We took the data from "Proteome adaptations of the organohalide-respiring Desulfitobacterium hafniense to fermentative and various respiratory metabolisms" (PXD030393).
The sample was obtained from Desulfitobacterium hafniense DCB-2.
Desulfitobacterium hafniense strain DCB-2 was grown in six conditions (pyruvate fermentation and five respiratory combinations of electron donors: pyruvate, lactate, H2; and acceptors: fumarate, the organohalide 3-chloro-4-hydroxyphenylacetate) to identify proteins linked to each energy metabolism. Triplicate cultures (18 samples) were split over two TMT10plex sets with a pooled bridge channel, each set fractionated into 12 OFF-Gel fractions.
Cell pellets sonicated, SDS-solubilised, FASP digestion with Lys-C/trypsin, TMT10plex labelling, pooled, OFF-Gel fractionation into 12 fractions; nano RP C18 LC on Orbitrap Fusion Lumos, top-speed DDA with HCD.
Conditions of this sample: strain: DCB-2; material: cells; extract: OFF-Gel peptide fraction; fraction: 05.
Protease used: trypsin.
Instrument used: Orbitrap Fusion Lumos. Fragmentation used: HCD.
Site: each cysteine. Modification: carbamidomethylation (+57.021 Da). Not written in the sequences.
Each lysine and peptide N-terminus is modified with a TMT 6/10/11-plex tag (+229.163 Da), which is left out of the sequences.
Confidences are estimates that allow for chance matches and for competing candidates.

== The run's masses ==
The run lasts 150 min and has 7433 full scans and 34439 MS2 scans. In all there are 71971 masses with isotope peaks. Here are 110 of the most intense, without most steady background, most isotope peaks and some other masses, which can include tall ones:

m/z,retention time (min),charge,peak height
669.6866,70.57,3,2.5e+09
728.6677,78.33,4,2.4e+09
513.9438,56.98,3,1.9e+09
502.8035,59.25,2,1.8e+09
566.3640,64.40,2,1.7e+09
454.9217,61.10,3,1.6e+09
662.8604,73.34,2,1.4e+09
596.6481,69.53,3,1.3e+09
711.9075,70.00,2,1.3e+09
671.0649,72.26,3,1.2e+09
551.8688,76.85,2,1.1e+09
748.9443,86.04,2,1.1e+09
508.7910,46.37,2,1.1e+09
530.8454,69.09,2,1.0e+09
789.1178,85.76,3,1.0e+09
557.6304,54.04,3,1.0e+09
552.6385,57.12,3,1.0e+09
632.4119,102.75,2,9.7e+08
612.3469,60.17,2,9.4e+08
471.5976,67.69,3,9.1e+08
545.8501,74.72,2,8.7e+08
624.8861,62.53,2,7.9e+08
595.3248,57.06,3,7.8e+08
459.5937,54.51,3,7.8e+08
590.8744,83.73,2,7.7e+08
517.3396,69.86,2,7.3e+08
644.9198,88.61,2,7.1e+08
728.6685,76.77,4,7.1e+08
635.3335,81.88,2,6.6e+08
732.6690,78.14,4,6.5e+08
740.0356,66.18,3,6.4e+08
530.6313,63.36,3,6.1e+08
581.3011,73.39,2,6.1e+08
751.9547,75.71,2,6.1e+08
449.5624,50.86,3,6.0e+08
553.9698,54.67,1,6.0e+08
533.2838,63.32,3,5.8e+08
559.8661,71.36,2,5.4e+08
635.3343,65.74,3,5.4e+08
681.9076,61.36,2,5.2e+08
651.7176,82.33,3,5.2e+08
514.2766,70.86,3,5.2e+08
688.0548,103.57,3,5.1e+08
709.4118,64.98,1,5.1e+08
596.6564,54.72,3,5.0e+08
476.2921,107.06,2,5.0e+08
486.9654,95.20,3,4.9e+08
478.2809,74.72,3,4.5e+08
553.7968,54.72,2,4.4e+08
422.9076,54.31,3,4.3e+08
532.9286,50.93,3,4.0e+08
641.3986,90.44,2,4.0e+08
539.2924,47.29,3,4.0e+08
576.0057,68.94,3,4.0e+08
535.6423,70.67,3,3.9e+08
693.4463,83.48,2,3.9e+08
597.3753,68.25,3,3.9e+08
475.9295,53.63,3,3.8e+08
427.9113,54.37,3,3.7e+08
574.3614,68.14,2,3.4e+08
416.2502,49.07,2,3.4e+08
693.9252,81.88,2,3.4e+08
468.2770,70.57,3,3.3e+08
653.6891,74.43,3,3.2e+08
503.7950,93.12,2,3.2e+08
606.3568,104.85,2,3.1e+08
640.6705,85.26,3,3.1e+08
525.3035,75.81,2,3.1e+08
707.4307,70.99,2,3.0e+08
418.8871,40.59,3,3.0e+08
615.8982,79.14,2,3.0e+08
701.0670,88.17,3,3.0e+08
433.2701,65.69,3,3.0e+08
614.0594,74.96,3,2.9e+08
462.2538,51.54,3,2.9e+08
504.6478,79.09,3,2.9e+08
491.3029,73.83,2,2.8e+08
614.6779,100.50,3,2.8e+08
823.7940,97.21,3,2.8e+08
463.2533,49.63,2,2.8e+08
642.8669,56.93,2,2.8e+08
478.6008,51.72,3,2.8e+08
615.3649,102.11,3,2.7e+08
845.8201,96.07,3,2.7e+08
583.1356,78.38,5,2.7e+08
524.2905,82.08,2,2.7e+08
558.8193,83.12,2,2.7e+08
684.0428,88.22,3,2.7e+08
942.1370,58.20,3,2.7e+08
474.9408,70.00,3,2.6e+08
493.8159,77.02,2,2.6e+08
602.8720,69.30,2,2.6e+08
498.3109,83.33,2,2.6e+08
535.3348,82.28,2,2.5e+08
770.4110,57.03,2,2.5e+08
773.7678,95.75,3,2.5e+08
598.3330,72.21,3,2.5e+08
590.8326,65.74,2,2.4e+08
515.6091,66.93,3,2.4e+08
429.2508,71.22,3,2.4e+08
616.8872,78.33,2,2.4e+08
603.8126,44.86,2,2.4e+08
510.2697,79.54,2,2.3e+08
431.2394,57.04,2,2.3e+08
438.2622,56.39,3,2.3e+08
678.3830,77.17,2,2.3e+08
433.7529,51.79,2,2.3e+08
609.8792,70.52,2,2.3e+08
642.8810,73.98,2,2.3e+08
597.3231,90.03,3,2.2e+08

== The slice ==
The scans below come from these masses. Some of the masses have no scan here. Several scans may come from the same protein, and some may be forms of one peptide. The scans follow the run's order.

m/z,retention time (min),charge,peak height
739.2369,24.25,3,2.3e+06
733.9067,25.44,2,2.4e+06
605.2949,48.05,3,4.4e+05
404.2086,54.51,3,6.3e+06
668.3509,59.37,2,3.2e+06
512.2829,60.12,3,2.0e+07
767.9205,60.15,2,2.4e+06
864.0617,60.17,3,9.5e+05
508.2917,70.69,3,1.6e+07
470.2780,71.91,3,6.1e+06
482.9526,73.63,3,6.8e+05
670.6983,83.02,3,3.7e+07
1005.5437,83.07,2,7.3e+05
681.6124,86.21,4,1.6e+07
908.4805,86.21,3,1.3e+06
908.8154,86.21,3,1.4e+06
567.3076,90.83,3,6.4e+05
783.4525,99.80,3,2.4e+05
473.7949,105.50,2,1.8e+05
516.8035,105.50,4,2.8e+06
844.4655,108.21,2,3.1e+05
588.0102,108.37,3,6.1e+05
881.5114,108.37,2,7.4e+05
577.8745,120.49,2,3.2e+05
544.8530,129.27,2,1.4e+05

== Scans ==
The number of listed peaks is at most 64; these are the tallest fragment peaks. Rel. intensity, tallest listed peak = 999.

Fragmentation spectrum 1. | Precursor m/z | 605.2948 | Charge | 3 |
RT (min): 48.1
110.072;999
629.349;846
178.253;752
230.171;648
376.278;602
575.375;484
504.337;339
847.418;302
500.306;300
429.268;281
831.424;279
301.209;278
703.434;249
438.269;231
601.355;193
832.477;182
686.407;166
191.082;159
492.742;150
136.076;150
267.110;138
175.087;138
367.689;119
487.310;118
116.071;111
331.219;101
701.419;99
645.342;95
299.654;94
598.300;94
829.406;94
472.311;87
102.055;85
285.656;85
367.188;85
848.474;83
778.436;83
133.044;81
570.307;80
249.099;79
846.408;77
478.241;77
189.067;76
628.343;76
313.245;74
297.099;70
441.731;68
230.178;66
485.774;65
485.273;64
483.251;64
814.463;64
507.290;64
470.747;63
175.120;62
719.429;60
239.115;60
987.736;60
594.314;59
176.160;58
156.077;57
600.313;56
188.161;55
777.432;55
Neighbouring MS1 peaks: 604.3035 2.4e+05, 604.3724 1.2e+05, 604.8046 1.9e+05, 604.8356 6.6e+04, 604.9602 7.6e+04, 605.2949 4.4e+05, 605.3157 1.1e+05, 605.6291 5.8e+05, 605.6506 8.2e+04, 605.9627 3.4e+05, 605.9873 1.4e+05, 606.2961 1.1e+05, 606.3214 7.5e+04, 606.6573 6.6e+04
Explained peaks: y1 = 376.278 | y2 = 504.337 | y3 = 575.375 | y5 = 777.432 | b1 = 301.209 | b2 = 438.269 | b3 = 598.300 | b3²⁺ = 299.654 | y2-NH3 = 487.310 | a3 = 570.307 | immonium E = 102.055 | immonium H = 110.072 | immonium C(cam) = 133.044 | immonium Y = 136.076 | whole tag = 230.171
ID: AHCYM[+15.9949]ESDAQK
Confidence: 99%

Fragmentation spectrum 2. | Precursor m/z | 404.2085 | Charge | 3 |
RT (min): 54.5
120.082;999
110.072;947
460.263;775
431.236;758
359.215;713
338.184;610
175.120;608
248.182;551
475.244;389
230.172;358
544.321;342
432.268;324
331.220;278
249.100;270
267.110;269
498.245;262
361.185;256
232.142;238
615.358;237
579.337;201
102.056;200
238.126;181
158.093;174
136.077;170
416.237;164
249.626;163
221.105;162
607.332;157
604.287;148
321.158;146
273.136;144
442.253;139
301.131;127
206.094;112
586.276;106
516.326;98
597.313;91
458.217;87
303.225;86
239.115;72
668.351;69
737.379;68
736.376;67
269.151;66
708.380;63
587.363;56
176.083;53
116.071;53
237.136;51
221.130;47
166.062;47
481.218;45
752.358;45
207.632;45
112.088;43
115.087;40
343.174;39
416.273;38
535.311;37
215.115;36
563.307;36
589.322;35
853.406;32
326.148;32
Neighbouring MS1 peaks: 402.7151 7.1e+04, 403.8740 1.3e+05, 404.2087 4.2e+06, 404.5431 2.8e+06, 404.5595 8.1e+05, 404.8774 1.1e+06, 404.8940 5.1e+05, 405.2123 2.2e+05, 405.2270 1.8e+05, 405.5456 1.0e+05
Explained peaks: y1 = 175.120 | y2 = 338.184 | y3 = 475.244 | y3²⁺ = 238.126 | y4 = 604.287 | b1 = 359.215 | b2 = 460.263 | b3 = 607.332 | b4 = 736.376 | y1-NH3 = 158.093 | y2-NH3 = 321.158 | y3-NH3 = 458.217 | y4-H2O = 586.276 | b2-H2O = 442.253 | b3-H2O = 589.322 | a1 = 331.220 | a2 = 432.268 | a3 = 579.337 | a4 = 708.380 | EH-CO internal = 239.115 | EH-H2O internal = 249.100 | EH internal = 267.110 | HY-CO internal = 273.136 | HY internal = 301.131 | immonium E = 102.056 | immonium H = 110.072 | immonium R-NH3 = 112.088 | immonium F = 120.082 | immonium Y = 136.077 | whole tag = 230.172
ID: ETFEHYR
Confidence: 99%

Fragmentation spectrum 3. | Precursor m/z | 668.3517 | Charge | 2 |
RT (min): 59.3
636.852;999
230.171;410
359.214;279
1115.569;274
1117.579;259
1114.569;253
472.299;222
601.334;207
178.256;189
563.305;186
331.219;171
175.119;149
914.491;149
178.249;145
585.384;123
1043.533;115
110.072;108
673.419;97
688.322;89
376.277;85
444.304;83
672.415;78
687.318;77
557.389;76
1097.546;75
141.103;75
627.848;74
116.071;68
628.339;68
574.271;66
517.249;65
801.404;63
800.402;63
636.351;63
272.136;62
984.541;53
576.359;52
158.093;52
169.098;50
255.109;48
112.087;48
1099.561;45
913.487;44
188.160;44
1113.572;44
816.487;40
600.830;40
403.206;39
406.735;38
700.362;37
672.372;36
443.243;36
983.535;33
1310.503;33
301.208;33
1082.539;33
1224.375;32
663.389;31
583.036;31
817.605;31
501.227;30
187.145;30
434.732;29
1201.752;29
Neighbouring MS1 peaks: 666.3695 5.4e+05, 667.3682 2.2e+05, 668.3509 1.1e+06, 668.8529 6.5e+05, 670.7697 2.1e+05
Explained peaks: y1 = 175.119 | y4 = 403.206 | y5 = 517.249 | b1 = 359.214 | b2 = 472.299 | b3 = 585.384 | b4 = 672.415 | y1-NH3 = 158.093 | y2-NH3 = 272.136 | y7-CH4SO = 687.318 | y8-CH4SO = 800.402 | y9-CH4SO = 913.487 | b8-CH4SO = 983.535 | a1 = 331.219 | a2 = 444.304 | a3 = 557.389 | precursor-CH4SO²⁺ = 636.351 | immonium R-NH3 = 112.087 | whole tag = 230.171 | y8-CH4SO M+1 = 801.404
ID: ELISM[+15.9949]NGGNR
Confidence: 99%

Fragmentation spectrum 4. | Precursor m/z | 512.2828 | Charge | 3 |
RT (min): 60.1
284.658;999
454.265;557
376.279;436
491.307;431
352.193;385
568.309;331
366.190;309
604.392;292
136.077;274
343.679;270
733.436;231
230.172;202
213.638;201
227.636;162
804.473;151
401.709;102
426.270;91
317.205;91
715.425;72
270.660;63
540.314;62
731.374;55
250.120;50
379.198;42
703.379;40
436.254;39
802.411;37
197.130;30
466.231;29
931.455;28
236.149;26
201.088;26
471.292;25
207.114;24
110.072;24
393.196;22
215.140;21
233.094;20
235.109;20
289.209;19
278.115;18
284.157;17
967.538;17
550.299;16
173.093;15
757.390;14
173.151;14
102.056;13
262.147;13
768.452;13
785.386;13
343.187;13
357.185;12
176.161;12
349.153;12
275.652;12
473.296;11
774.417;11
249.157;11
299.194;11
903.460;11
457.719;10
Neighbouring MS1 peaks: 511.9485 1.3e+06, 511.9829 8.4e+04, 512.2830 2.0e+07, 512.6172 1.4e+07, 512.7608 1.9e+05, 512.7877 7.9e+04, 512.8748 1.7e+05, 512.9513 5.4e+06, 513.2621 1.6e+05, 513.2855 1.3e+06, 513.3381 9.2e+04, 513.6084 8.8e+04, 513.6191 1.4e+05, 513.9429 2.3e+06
Explained peaks: y1 = 376.279 | y2 = 491.307 | y3 = 604.392 | y4 = 733.436 | y5 = 804.473 | y6 = 967.538 | b1 = 317.205 | b2 = 454.265 | b2²⁺ = 227.636 | b3 = 568.309 | b3²⁺ = 284.658 | b4 = 731.374 | b4²⁺ = 366.190 | b5 = 802.411 | b5²⁺ = 401.709 | b6 = 931.455 | b6²⁺ = 466.231 | y2-H2O = 473.296 | y4-H2O = 715.425 | b2-H2O = 436.254 | b3-H2O = 550.299 | b3-H2O²⁺ = 275.652 | b4-H2O²⁺ = 357.185 | b5-NH3 = 785.386 | b5-NH3²⁺ = 393.196 | b6-NH3²⁺ = 457.719 | a1 = 289.209 | a2 = 426.270 | a3 = 540.314 | a4 = 703.379 | a5 = 774.417 | a6 = 903.460 | AE-CO internal = 173.093 | AE internal = 201.088 | YA-CO internal = 207.114 | YA internal = 235.109 | NY-CO internal = 250.120 | NY internal = 278.115 | NYA internal = 349.153 | immonium E = 102.056 | immonium H = 110.072 | immonium Y = 136.077 | whole tag = 230.172
ID: SHNYAELDK
Confidence: 99%

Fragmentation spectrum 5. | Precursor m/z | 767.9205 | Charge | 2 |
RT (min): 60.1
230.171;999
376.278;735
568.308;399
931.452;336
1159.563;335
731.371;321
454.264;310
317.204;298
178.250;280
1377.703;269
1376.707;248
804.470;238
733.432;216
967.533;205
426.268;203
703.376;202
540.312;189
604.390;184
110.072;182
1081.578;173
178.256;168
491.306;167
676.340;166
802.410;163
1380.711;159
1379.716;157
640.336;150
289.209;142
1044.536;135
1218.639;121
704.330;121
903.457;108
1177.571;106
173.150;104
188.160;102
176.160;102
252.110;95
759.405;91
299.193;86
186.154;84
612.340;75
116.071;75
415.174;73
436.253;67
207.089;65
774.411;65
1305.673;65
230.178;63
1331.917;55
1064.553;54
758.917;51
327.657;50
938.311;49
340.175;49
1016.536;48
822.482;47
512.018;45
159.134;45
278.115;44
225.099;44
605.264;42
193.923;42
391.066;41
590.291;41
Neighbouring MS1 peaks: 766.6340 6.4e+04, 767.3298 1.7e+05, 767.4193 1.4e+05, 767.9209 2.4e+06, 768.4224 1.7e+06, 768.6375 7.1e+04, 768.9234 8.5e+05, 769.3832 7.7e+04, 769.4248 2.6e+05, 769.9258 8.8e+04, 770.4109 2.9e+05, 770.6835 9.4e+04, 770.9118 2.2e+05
Same neutral mass as scan 4, in a different charge state and at about the same time. Shared peaks include scan 4's b5, b6, y1, y2, y3, y4, y5 and y6.
Explained peaks: y1 = 376.278 | y2 = 491.306 | y3 = 604.390 | y4 = 733.432 | y5 = 804.470 | y6 = 967.533 | y7 = 1081.578 | y8 = 1218.639 | b1 = 317.204 | b2 = 454.264 | b3 = 568.308 | b4 = 731.371 | b5 = 802.410 | b6 = 931.452 | b7 = 1044.536 | b8 = 1159.563 | y7-NH3 = 1064.553 | b2-H2O = 436.253 | a1 = 289.209 | a2 = 426.268 | a3 = 540.312 | a4 = 703.376 | a5 = 774.411 | a6 = 903.457 | a7 = 1016.536 | precursor-H2O²⁺ = 758.917 | precursor-NH3²⁺ = 759.405 | HN internal = 252.110 | NY internal = 278.115 | HNY internal = 415.174 | immonium H = 110.072 | whole tag = 230.171
ID: SHNYAELDK
Confidence: 99%

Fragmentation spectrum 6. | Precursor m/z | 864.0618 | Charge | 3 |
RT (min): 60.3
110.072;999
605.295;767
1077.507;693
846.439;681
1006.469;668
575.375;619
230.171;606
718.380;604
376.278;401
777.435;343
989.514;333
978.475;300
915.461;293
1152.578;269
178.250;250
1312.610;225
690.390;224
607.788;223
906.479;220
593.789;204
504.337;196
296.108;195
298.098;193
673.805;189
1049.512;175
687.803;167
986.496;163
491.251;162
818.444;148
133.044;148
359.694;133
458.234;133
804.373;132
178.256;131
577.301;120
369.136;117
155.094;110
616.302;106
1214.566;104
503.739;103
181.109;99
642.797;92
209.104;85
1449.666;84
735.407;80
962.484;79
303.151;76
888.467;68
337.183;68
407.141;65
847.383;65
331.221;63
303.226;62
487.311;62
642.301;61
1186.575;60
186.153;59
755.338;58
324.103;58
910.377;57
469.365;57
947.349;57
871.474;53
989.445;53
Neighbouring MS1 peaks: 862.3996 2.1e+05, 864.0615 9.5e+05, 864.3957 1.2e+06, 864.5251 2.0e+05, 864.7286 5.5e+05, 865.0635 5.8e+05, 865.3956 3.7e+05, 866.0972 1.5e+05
Relative to scan 1, the neutral mass is about 776.30 Da heavier. Recurring here: scan 1's y1, y2, y3 and y5. Shifted by that mass, divided by the ion's charge: that scan's b1 to 1077.507 (b7 here), b2 to 1214.566 (b8 here), b3²⁺ to 687.803 (b9²⁺ here).
Explained peaks: y1 = 376.278 | y2 = 504.337 | y3 = 575.375 | y5 = 777.435 | y6 = 906.479 | b1 = 331.221 | b2 = 491.251 | b3 = 605.295 | b4 = 718.380 | b5 = 846.439 | b6 = 1006.469 | b7 = 1077.507 | b8 = 1214.566 | b8²⁺ = 607.788 | b9²⁺ = 687.803 | y2-NH3 = 487.311 | y6-H2O = 888.467 | y7-CH4SO = 989.514 | y8-CH4SO = 1152.578 | y9-CH4SO = 1312.610 | y10-CH4SO = 1449.666 | b6-NH3 = 989.445 | a1 = 303.226 | a3 = 577.301 | a5 = 818.444 | a6 = 978.475 | a7 = 1049.512 | a8 = 1186.575 | AH-CO internal = 181.109 | AH internal = 209.104 | CY-CO internal = 296.108 | HC internal = 298.098 | CY internal = 324.103 | CAH internal = 369.136 | immonium H = 110.072 | immonium C(cam) = 133.044 | whole tag = 230.171
ID: TCNLQCAHCYM[+15.9949]ESDAQK
Confidence: 99%

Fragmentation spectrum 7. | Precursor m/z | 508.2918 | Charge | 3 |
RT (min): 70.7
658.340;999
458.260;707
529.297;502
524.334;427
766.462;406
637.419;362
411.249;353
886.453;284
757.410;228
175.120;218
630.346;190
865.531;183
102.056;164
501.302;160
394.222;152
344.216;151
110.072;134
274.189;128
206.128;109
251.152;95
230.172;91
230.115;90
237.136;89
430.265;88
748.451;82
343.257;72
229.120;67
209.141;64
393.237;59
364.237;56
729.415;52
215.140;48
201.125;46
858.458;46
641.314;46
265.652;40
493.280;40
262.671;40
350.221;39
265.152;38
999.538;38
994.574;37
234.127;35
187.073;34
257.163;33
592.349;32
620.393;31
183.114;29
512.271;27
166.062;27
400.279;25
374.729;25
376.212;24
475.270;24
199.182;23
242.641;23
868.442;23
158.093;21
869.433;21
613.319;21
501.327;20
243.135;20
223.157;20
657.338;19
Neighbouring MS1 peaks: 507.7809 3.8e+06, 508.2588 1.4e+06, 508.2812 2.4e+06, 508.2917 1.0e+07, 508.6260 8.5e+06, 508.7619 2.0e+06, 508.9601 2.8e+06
Explained peaks: y1 = 175.120 | y2 = 274.189 | y3 = 411.249 | y3²⁺ = 206.128 | y4 = 524.334 | y4²⁺ = 262.671 | y5 = 637.419 | y6 = 766.462 | y7 = 865.531 | y8 = 994.574 | b1 = 344.216 | b2 = 458.260 | b3 = 529.297 | b4 = 658.340 | b5 = 757.410 | b6 = 886.453 | b7 = 999.538 | y1-NH3 = 158.093 | y2-NH3 = 257.163 | y3-H2O = 393.237 | y3-NH3 = 394.222 | y5-NH3 = 620.393 | y6-H2O = 748.451 | y6-H2O²⁺ = 374.729 | b3-NH3 = 512.271 | b4-NH3 = 641.314 | b6-H2O = 868.442 | b6-NH3 = 869.433 | a2 = 430.265 | a3 = 501.302 | a4 = 630.346 | a5 = 729.415 | a6 = 858.458 | EV-CO internal = 201.125 | HV-CO internal = 209.141 | EI-CO internal = 215.140 | IH-CO internal = 223.157 | EV internal = 229.120 | HV internal = 237.136 | EI internal = 243.135 | IH internal = 251.152 | IHV internal = 350.221 | IIH internal = 364.237 | EIIH internal = 493.280 | immonium E = 102.056 | immonium H = 110.072 | whole tag = 230.172
ID: NNAEVEIIHVR
Confidence: 99%

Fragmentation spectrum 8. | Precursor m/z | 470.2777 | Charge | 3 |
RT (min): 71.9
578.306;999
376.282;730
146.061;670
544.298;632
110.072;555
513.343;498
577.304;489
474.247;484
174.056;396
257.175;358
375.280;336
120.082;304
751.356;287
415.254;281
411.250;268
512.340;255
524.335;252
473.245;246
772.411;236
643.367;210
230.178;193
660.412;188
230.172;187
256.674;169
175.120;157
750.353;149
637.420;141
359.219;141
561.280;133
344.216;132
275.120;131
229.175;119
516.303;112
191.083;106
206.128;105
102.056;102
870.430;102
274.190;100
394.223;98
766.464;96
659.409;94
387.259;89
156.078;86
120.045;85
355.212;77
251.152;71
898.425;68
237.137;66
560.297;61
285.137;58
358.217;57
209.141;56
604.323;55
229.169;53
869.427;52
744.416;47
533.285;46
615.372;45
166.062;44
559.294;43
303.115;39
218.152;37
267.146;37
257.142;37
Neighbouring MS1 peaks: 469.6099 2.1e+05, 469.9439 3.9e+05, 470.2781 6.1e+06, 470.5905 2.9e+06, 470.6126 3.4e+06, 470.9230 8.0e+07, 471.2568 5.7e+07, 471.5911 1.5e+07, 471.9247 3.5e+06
Compared with scan 7, the neutral mass is about 114.04 Da lighter. The peaks in common include scan 7's b1, y1, y2, y3, y3²⁺, y4, y5 and y6. Moved by the same mass: that scan's b3 to 415.254 (b2 here), b4 to 544.298 (b3 here), b5 to 643.367 (b4 here), b6 to 772.411 (b5 here).
Explained peaks: y1 = 175.120 | y2 = 274.190 | y3 = 411.250 | y3²⁺ = 206.128 | y4 = 524.335 | y5 = 637.420 | y6 = 766.464 | b1 = 344.216 | b2 = 415.254 | b3 = 544.298 | b4 = 643.367 | b5 = 772.411 | y3-NH3 = 394.223 | a2 = 387.259 | a3 = 516.303 | a4 = 615.372 | a5 = 744.416 | immonium E = 102.056 | immonium H = 110.072 | whole tag = 230.172
ID: NAEVEIIHVR
Confidence: 99%

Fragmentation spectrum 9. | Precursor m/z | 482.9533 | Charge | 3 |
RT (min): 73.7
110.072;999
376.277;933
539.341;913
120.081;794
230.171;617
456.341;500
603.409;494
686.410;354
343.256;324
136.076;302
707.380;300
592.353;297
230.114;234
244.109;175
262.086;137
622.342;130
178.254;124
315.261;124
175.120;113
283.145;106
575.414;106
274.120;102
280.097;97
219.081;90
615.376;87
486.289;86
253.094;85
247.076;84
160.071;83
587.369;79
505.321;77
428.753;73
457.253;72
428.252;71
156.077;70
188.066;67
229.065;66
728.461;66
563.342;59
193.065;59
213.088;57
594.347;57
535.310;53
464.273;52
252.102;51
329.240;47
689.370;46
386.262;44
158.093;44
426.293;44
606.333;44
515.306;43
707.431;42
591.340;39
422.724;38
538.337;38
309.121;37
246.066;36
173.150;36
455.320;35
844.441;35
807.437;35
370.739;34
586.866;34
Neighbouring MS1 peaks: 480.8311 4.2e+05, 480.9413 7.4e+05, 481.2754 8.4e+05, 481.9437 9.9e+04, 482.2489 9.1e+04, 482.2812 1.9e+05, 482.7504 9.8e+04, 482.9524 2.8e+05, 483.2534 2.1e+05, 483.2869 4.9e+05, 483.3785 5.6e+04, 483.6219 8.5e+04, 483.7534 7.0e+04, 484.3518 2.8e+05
Explained peaks: y1 = 376.277 | y2 = 505.321 | y3 = 592.353 | y4 = 707.380 | y5 = 844.441 | y5²⁺ = 422.724 | b1 = 343.256 | b2 = 456.341 | b3 = 603.409 | b4²⁺ = 370.739 | b5²⁺ = 428.252 | y4-H2O = 689.370 | a1 = 315.261 | a3 = 575.414 | HD internal = 253.094 | immonium H = 110.072 | immonium F = 120.081 | whole tag = 230.171 | b5²⁺ M+1 = 428.753
ID: IIFHDSEK
Confidence: 99%

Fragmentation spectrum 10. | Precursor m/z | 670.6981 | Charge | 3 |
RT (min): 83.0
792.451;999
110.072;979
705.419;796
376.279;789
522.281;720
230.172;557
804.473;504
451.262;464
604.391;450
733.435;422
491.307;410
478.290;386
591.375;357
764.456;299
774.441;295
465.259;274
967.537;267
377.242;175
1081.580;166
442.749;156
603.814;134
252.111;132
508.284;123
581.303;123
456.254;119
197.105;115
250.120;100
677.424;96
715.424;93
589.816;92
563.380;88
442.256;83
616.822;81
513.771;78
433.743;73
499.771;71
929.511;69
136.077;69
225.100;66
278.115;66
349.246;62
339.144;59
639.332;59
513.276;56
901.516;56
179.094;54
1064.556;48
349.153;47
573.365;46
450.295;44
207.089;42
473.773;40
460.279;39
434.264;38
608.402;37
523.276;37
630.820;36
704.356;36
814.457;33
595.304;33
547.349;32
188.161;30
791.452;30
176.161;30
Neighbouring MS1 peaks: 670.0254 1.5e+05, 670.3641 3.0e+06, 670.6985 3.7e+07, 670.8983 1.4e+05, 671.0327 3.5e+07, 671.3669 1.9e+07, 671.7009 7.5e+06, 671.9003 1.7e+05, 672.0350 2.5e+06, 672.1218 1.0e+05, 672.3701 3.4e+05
Against scan 4, this peptide measures about 475.25 Da heavier. Recurring here: scan 4's y1, y2, y3, y4, y5 and y6. Moved by the same mass, divided by the ion's charge: that scan's b1 to 792.451 (b5 here), b2 to 929.511 (b6 here), b2²⁺ to 465.259 (b6²⁺ here), b3²⁺ to 522.281 (b7²⁺ here), b4²⁺ to 603.814 (b8²⁺ here).
Explained peaks: y1 = 376.279 | y2 = 491.307 | y3 = 604.391 | y4 = 733.435 | y5 = 804.473 | y6 = 967.537 | y7 = 1081.580 | b1 = 377.242 | b2 = 478.290 | b3 = 591.375 | b4 = 705.419 | b5 = 792.451 | b6 = 929.511 | b6²⁺ = 465.259 | b7²⁺ = 522.281 | b8²⁺ = 603.814 | b9²⁺ = 639.332 | y4-H2O = 715.424 | y7-NH3 = 1064.556 | b2-H2O = 460.279 | b3-H2O = 573.365 | b5-H2O = 774.441 | b6-H2O²⁺ = 456.254 | b7-H2O²⁺ = 513.276 | b7-NH3²⁺ = 513.771 | b8-NH3²⁺ = 595.304 | b9-NH3²⁺ = 630.820 | a1 = 349.246 | a2 = 450.295 | a3 = 563.380 | a4 = 677.424 | a5 = 764.456 | a6 = 901.516 | SH-CO internal = 197.105 | SH-H2O internal = 207.089 | SH internal = 225.100 | NY-CO internal = 250.120 | HN internal = 252.111 | NY internal = 278.115 | NSH internal = 339.144 | NYA internal = 349.153 | immonium H = 110.072 | immonium Y = 136.077 | whole tag = 230.172
ID: FTINSHNYAELDK
Confidence: 99%

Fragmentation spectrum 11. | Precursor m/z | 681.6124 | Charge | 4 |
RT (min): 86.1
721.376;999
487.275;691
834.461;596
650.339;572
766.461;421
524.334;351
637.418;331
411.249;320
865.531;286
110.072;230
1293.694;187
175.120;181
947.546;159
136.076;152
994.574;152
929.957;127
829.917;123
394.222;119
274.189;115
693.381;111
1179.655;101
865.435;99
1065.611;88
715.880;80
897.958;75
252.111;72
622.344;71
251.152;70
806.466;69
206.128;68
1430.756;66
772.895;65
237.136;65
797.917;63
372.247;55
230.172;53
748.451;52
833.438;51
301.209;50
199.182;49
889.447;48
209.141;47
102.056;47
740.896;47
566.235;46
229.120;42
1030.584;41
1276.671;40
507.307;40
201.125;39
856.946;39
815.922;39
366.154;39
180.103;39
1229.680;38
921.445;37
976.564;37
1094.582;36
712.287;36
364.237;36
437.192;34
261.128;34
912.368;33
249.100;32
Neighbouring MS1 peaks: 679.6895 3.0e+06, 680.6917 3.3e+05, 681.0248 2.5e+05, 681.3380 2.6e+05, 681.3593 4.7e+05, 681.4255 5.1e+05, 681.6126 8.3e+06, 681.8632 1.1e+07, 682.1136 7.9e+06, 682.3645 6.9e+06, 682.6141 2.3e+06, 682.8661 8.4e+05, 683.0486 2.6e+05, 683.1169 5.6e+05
Against scan 7, this peptide measures about 1200.57 Da heavier. Recurring here: scan 7's y2, y3, y3²⁺, y4, y5, y6, y7 and y8.
Explained peaks: y1 = 175.120 | y2 = 274.189 | y3 = 411.249 | y3²⁺ = 206.128 | y4 = 524.334 | y5 = 637.418 | y6 = 766.461 | y7 = 865.531 | y8 = 994.574 | y9 = 1065.611 | y10 = 1179.655 | b1 = 301.209 | b2 = 372.247 | b3 = 487.275 | b4 = 650.339 | b5 = 721.376 | b6 = 834.461 | b7 = 947.546 | b8 = 1094.582 | b11²⁺ = 715.880 | b12²⁺ = 772.895 | b13²⁺ = 829.917 | b14²⁺ = 865.435 | b15²⁺ = 929.957 | y3-NH3 = 394.222 | y4-NH3 = 507.307 | y6-H2O = 748.451 | y8-H2O = 976.564 | y11-NH3 = 1276.671 | b8-CH4SO = 1030.584 | b10-CH4SO = 1229.680 | b15-NH3²⁺ = 921.445 | a4 = 622.344 | a5 = 693.381 | a6 = 806.466 | EV-CO internal = 201.125 | HV-CO internal = 209.141 | EV internal = 229.120 | HV internal = 237.136 | IH internal = 251.152 | HN internal = 252.111 | IM[+15.9949] internal = 261.128 | IIH internal = 364.237 | HNN internal = 366.154 | HNNA internal = 437.192 | immonium E = 102.056 | immonium H = 110.072 | immonium Y = 136.076 | whole tag = 230.172
ID: AADYALIM[+15.9949]AQHNNAEVEIIHVR
Confidence: 99%

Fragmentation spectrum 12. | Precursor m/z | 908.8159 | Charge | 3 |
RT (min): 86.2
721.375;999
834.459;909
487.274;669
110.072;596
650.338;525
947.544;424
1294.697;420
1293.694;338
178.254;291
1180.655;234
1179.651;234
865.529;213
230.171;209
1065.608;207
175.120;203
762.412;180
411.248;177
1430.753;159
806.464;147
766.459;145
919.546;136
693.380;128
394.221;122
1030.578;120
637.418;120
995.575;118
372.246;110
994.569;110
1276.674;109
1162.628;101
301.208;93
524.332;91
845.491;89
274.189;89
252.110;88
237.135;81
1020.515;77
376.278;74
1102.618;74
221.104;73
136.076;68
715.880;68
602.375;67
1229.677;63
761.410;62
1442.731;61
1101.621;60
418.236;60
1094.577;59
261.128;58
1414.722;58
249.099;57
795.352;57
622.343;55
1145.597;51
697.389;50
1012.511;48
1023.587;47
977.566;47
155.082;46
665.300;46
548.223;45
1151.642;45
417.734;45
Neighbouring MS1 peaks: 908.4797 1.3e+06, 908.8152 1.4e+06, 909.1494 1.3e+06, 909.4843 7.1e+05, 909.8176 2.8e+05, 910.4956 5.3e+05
Explained peaks: y1 = 175.120 | y2 = 274.189 | y3 = 411.248 | y4 = 524.332 | y5 = 637.418 | y6 = 766.459 | y7 = 865.529 | y8 = 994.569 | y9 = 1065.608 | y10 = 1179.651 | b1 = 301.208 | b2 = 372.246 | b3 = 487.274 | b4 = 650.338 | b5 = 721.375 | b6 = 834.459 | b7 = 947.544 | b8 = 1094.577 | y3-NH3 = 394.221 | y10-NH3 = 1162.628 | y11-NH3 = 1276.674 | b8-CH4SO = 1030.578 | b9-CH4SO = 1101.621 | b10-CH4SO = 1229.677 | a4 = 622.343 | a5 = 693.380 | a6 = 806.464 | a7 = 919.546 | HV internal = 237.135 | HN internal = 252.110 | IM[+15.9949] internal = 261.128 | immonium H = 110.072 | immonium Y = 136.076 | whole tag = 230.171 | y8 M+1 = 995.575 | b9-CH4SO M+1 = 1102.618 | y10 M+1 = 1180.655
ID: AADYALIM[+15.9949]AQHNNAEVEIIHVR via the M+1 peak
Confidence: 99%

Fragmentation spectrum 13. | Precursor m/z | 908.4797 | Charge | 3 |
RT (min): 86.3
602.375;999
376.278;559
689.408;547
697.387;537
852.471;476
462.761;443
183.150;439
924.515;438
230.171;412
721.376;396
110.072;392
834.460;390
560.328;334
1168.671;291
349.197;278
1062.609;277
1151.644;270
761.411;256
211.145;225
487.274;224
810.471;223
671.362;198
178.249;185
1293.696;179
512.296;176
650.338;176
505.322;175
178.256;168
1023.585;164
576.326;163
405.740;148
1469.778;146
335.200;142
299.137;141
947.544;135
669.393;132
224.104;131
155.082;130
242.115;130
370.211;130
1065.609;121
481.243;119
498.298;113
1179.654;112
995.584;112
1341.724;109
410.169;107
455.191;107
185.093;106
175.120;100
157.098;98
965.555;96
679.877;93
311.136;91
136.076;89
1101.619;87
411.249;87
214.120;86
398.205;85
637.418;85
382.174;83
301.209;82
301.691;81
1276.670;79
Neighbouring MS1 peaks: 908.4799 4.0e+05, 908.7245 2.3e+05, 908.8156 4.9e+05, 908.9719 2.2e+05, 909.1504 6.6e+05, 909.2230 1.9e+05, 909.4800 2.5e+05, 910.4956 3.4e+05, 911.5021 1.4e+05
Same neutral mass as scan 11, at another charge and at about the same time. Shared peaks include that scan's b5, b6, b7, y1, y3, y5, y9 and y10.
Explained peaks: y1 = 175.120 | y3 = 411.249 | y5 = 637.418 | y9 = 1065.609 | y10 = 1179.654 | b1 = 301.209 | b3 = 487.274 | b4 = 650.338 | b5 = 721.376 | b6 = 834.460 | b7 = 947.544 | b9-CH4SO = 1101.619 | immonium H = 110.072 | immonium Y = 136.076 | whole tag = 230.171
ID: AADYALIM[+15.9949]AQHNNAEVEIIHVR
Confidence: 99%

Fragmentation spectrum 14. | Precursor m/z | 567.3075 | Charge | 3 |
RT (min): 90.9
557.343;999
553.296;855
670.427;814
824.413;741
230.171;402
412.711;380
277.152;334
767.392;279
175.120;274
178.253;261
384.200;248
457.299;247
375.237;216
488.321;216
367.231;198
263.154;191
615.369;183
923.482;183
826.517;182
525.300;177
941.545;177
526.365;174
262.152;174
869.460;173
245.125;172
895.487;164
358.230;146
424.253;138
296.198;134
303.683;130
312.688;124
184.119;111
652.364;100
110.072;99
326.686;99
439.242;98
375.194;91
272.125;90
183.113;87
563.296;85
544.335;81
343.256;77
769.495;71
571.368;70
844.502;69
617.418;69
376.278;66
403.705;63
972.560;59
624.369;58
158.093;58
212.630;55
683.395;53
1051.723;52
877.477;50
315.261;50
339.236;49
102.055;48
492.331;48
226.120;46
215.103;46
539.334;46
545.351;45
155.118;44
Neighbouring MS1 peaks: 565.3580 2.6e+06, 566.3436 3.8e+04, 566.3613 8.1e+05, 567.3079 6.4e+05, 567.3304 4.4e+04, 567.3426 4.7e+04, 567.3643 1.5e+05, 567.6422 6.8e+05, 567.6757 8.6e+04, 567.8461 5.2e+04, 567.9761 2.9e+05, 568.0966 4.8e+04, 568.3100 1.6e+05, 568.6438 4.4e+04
Explained peaks: no assignments
ID: not identified

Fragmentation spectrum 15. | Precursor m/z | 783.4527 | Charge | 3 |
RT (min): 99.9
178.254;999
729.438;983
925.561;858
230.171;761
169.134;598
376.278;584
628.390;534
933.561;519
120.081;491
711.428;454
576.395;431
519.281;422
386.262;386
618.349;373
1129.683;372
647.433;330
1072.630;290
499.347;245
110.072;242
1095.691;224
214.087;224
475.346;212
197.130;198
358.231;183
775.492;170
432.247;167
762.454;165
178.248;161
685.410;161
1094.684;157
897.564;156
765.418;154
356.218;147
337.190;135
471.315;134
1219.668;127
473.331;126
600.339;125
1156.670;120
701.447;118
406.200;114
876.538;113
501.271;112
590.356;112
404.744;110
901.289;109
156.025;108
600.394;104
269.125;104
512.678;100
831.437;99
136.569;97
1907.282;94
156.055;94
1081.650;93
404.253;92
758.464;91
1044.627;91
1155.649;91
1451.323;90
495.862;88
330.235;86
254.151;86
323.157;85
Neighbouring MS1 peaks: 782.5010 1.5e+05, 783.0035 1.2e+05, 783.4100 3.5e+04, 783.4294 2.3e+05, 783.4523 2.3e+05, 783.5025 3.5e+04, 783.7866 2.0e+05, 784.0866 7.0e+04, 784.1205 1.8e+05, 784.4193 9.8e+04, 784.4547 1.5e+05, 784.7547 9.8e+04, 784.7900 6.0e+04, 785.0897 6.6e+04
Explained peaks: y1 = 376.278 | y2 = 475.346 | y3 = 576.395 | y4 = 647.433 | y5 = 775.492 | y6 = 876.538 | y7 = 933.561 | y9 = 1129.683 | b2 = 386.262 | b3 = 499.347 | b4 = 628.390 | b5 = 729.438 | b7 = 925.561 | b8 = 1072.630 | b9 = 1219.668 | y5-NH3 = 758.464 | b5-H2O = 711.428 | a4 = 600.394 | a5 = 701.447 | a7 = 897.564 | PV-CO internal = 169.134 | PV internal = 197.130 | PVG internal = 254.151 | immonium F = 120.081 | whole tag = 230.171
ID: GVIETPVFM[+15.9949]PVGTQATVK
Confidence: 99%

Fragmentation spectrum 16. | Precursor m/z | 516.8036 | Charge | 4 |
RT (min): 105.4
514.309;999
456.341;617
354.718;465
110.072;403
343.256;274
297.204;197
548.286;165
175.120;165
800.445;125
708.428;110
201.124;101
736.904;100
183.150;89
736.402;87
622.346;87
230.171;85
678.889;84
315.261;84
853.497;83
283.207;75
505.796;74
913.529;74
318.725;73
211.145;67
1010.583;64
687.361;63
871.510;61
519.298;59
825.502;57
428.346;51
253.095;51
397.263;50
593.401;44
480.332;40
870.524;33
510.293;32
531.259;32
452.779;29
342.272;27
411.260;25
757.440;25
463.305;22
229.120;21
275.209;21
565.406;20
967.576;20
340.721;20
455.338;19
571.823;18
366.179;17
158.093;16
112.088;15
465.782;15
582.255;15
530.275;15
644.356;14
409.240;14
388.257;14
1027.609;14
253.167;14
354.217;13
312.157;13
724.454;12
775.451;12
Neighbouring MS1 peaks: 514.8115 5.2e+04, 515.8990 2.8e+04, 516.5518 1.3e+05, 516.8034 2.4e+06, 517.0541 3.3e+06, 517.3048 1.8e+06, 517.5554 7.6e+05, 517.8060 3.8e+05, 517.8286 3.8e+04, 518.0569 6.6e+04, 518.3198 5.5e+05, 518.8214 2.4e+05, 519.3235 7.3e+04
Explained peaks: y1 = 175.120 | y4 = 548.286 | y6²⁺ = 409.240 | y7²⁺ = 465.782 | y8 = 1027.609 | y8²⁺ = 514.309 | y9²⁺ = 571.823 | y10²⁺ = 622.346 | y11²⁺ = 678.889 | y12²⁺ = 736.402 | b1 = 343.256 | b2 = 456.341 | b3 = 593.401 | b3²⁺ = 297.204 | b4 = 708.428 | b4²⁺ = 354.718 | b5²⁺ = 411.260 | b7²⁺ = 519.298 | y1-NH3 = 158.093 | y4-H2O = 530.275 | y4-NH3 = 531.259 | y5-NH3 = 687.361 | y6-NH3 = 800.445 | y7-NH3 = 913.529 | y8-NH3 = 1010.583 | y8-NH3²⁺ = 505.796 | b6-H2O²⁺ = 452.779 | b7-H2O²⁺ = 510.293 | a1 = 315.261 | a2 = 428.346 | a3 = 565.406 | PL-CO internal = 183.150 | DI-CO internal = 201.124 | PL internal = 211.145 | DI internal = 229.120 | HD internal = 253.095 | LHD internal = 366.179 | PLIR internal = 480.332 | PLIRPF internal = 724.454 | immonium H = 110.072 | immonium R-NH3 = 112.088 | whole tag = 230.171 | y12²⁺ M+1 = 736.904
ID: ILHDITDPLIRPFER
Confidence: 99%

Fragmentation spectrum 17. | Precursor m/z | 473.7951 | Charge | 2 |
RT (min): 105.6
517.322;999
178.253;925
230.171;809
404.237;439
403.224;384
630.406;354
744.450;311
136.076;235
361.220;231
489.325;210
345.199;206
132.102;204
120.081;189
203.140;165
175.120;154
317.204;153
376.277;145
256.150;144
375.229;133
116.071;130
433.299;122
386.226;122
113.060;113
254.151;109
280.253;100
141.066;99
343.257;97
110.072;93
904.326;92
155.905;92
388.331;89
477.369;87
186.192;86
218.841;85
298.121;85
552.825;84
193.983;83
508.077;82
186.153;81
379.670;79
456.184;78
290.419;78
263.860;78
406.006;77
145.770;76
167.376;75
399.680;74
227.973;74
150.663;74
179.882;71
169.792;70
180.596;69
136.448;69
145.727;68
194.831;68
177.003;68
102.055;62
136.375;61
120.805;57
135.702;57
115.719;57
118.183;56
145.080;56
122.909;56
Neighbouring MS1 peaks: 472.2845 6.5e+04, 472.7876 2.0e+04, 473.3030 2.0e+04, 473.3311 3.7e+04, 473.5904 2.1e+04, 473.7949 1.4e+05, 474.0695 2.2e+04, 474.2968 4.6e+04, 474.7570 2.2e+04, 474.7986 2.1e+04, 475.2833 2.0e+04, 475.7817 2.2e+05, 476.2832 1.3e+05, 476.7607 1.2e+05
Explained peaks: no assignments
ID: unidentified

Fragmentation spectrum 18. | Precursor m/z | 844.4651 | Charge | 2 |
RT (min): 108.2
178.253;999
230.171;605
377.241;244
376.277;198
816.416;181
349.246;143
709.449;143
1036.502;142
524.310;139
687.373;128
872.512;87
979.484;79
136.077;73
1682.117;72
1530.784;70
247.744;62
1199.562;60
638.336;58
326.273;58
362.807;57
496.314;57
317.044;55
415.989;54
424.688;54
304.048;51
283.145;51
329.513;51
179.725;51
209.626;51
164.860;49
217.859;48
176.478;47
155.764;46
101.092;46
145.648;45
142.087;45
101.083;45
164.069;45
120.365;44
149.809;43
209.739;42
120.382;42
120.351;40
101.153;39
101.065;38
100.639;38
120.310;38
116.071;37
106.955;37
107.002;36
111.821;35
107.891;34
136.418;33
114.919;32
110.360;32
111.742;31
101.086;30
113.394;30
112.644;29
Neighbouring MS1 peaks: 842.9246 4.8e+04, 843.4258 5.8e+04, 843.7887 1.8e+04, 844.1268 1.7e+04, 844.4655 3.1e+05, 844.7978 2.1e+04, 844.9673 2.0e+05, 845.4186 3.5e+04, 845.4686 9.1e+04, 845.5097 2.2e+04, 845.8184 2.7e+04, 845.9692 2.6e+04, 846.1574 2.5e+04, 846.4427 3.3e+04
Explained peaks: y1 = 376.277 | y4 = 709.449 | y5 = 872.512 | b1 = 377.241 | b2 = 524.310 | b3 = 687.373 | b4 = 816.416 | b5 = 979.484 | b6 = 1036.502 | b7 = 1199.562 | a1 = 349.246 | a2 = 496.314 | immonium Y = 136.077 | whole tag = 230.171
ID: FFYEYGYLK
Confidence: 99%

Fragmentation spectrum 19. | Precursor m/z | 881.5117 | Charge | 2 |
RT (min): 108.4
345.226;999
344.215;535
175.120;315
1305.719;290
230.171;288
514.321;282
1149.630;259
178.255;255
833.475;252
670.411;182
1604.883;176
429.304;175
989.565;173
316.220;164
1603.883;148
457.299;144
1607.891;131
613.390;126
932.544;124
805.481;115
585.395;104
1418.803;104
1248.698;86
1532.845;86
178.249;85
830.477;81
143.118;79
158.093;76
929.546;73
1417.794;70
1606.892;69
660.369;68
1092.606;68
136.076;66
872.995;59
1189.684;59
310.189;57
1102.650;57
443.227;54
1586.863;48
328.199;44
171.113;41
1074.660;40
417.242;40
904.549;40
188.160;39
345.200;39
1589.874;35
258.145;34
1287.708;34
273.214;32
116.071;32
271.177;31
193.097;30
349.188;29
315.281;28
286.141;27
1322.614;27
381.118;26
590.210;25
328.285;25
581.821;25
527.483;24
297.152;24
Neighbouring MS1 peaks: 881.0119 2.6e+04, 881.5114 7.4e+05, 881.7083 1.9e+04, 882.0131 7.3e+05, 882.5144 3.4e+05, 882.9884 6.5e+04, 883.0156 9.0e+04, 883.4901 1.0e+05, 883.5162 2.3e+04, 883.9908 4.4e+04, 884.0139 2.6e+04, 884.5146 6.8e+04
Explained peaks: y1 = 175.120 | y3 = 345.226 | y6 = 660.369 | y8 = 830.477 | y9 = 929.546 | y10 = 1092.606 | y11 = 1149.630 | y12 = 1248.698 | y13 = 1305.719 | y14 = 1418.803 | b1 = 344.215 | b2 = 457.299 | b3 = 514.321 | b4 = 613.390 | b5 = 670.411 | b6 = 833.475 | b7 = 932.544 | b8 = 989.565 | b9 = 1102.650 | b10 = 1189.684 | b12 = 1417.794 | y1-NH3 = 158.093 | y2-NH3 = 271.177 | y3-NH3 = 328.199 | y4-NH3 = 443.227 | y13-H2O = 1287.708 | a1 = 316.220 | a2 = 429.304 | a4 = 585.395 | a6 = 805.481 | a7 = 904.549 | a9 = 1074.660 | precursor-NH3²⁺ = 872.995 | IG-CO internal = 143.118 | IG internal = 171.113 | GIS internal = 258.145 | LDG internal = 286.141 | immonium Y = 136.076 | whole tag = 230.171
ID: NIGVGYVGISLDGLR
Confidence: 99%

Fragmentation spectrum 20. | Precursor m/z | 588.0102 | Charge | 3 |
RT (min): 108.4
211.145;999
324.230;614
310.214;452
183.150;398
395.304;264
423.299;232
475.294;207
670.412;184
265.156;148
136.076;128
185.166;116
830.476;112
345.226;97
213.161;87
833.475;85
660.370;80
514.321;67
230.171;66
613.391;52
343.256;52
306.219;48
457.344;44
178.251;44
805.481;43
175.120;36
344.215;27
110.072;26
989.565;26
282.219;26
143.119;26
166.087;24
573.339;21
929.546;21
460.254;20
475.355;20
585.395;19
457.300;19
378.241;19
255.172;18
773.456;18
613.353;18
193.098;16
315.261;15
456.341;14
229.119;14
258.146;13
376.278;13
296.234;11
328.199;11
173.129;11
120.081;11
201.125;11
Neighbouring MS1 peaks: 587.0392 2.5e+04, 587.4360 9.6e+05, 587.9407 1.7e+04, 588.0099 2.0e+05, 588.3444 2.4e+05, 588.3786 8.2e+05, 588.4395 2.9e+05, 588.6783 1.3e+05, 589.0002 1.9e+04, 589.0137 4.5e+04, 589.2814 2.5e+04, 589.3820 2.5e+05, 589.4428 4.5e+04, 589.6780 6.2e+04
The same neutral mass as scan 19, in a different charge state and at about the same time. The peaks in common include scan 19's b5, b6, b8, y1, y3, y6, y8 and y9.
Explained peaks: y1 = 175.120 | y3 = 345.226 | y4 = 460.254 | y5 = 573.339 | y6 = 660.370 | y7 = 773.456 | y8 = 830.476 | y9 = 929.546 | b1 = 344.215 | b2 = 457.300 | b3 = 514.321 | b4 = 613.391 | b5 = 670.412 | b6 = 833.475 | b8 = 989.565 | y3-NH3 = 328.199 | a4 = 585.395 | a6 = 805.481 | immonium Y = 136.076 | whole tag = 230.171
ID: NIGVGYVGISLDGLR
Confidence: 99%

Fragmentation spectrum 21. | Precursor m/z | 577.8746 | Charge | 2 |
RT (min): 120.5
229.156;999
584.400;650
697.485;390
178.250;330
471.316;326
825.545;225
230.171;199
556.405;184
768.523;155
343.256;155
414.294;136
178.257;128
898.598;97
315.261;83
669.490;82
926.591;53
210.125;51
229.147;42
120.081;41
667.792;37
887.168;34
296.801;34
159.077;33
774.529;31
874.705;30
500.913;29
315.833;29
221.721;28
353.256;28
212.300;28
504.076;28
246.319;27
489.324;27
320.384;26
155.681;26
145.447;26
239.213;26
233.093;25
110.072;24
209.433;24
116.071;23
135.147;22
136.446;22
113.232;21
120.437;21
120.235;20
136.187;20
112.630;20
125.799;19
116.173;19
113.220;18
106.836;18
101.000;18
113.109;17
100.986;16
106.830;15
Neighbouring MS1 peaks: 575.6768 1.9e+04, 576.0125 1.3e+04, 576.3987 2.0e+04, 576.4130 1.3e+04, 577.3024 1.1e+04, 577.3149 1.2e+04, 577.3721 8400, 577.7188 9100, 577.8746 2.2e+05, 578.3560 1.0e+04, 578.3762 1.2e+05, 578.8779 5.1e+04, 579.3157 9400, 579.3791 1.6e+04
Explained peaks: y2 = 229.156 | b1 = 343.256 | b2 = 414.294 | b3 = 471.316 | b4 = 584.400 | b5 = 697.485 | b6 = 768.523 | b7 = 825.545 | b8 = 926.591 | a1 = 315.261 | a4 = 556.405 | a5 = 669.490 | a8 = 898.598 | GT internal = 159.077 | whole tag = 230.171
ID: IAGLIAGTPL
Confidence: 99%

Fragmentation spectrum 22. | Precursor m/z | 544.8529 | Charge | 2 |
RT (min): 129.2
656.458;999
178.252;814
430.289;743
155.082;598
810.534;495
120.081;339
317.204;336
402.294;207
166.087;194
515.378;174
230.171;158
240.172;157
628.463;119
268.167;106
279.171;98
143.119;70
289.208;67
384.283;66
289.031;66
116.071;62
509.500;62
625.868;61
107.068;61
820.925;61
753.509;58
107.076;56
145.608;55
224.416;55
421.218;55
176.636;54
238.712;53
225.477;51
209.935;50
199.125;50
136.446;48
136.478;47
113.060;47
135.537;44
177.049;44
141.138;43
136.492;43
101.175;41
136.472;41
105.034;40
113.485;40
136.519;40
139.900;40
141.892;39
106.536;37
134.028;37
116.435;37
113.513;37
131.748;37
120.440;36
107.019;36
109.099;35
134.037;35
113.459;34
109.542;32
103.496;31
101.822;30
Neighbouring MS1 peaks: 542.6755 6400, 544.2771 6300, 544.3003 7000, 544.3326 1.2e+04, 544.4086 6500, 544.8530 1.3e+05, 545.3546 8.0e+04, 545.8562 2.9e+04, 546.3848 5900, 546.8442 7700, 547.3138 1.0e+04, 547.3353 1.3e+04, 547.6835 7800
Explained peaks: y1 = 166.087 | y2 = 279.171 | b1 = 317.204 | b2 = 430.289 | b4 = 656.458 | b5 = 753.509 | b6 = 810.534 | a1 = 289.208 | a2 = 402.294 | a3 = 515.378 | a4 = 628.463 | PG internal = 155.082 | LPG internal = 268.167 | immonium F = 120.081 | whole tag = 230.171
ID: SILLPGIF
Confidence: 90%
Next best: SIILPGIF [5%]
The I/L forms fit the peaks equally well.

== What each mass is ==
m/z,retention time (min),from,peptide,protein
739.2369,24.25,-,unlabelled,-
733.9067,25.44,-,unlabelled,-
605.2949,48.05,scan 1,AHCYM[+15.9949]ESDAQK,Mycofactocin maturase MftC (B8G2M0)
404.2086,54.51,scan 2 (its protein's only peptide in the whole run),ETFEHYR,DNA-3-methyladenine glycosylase II (B8G1L0) (rests on one peptide)
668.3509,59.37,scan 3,ELISM[+15.9949]NGGNR,Mycofactocin maturase MftC (B8G2M0)
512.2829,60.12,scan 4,SHNYAELDK,Mycofactocin maturase MftC (B8G2M0)
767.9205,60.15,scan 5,SHNYAELDK,Mycofactocin maturase MftC (B8G2M0)
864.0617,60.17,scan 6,TCNLQCAHCYM[+15.9949]ESDAQK,Mycofactocin maturase MftC (B8G2M0)
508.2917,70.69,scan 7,NNAEVEIIHVR,UspA domain protein (B8FXL6)
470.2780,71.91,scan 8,NAEVEIIHVR,UspA domain protein (B8FXL6)
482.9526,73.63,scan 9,IIFHDSEK,Phage-like element pbsx protein XkdK (B8FZ46)
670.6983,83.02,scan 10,FTINSHNYAELDK,Mycofactocin maturase MftC (B8G2M0)
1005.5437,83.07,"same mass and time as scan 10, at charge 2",FTINSHNYAELDK,Mycofactocin maturase MftC (B8G2M0)
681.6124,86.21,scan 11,AADYALIM[+15.9949]AQHNNAEVEIIHVR,UspA domain protein (B8FXL6)
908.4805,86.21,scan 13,AADYALIM[+15.9949]AQHNNAEVEIIHVR,UspA domain protein (B8FXL6)
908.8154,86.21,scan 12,AADYALIM[+15.9949]AQHNNAEVEIIHVR via the M+1 peak,UspA domain protein (B8FXL6)
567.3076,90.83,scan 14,unlabelled,-
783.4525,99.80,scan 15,GVIETPVFM[+15.9949]PVGTQATVK,tgt
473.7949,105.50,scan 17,unlabelled,-
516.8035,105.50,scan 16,ILHDITDPLIRPFER,YggT family protein (B8FT39)
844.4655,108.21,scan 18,FFYEYGYLK,tgt
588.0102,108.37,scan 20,NIGVGYVGISLDGLR,Mycofactocin maturase MftC (B8G2M0)
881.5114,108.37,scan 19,NIGVGYVGISLDGLR,Mycofactocin maturase MftC (B8G2M0)
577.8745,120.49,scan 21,IAGLIAGTPL,Phage-like element pbsx protein XkdK (B8FZ46)
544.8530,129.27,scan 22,SILLPGIF,YggT family protein (B8FT39)

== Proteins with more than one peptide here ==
- Scans 1, 3, 4, 5, 6, 10, 19 and 20: 6 peptides of Mycofactocin maturase MftC (Dhaf_3352, B8G2M0). These scans cover residues 46-62, 133-147, 181-193 and 282-291 of its 391 residues.
- Scans 7, 8, 11, 12 and 13: 3 peptides of UspA domain protein (Dhaf_4616, B8FXL6). These scans cover residues 18-39 of its 141 residues.
- Scans 9 and 21: 2 peptides of Phage-like element pbsx protein XkdK (Dhaf_4803, B8FZ46). These scans cover residues 168-177 and 210-217 of its 356 residues.
- Scans 15 and 18: 2 peptides of Queuine tRNA-ribosyltransferase (tgt, B8FQV2). These scans cover residues 26-43 and 364-372 of its 372 residues.
- Scans 16 and 22: 2 peptides of YggT family protein (Dhaf_4045, B8FT39). These scans cover residues 42-56 and 82-89 of its 95 residues.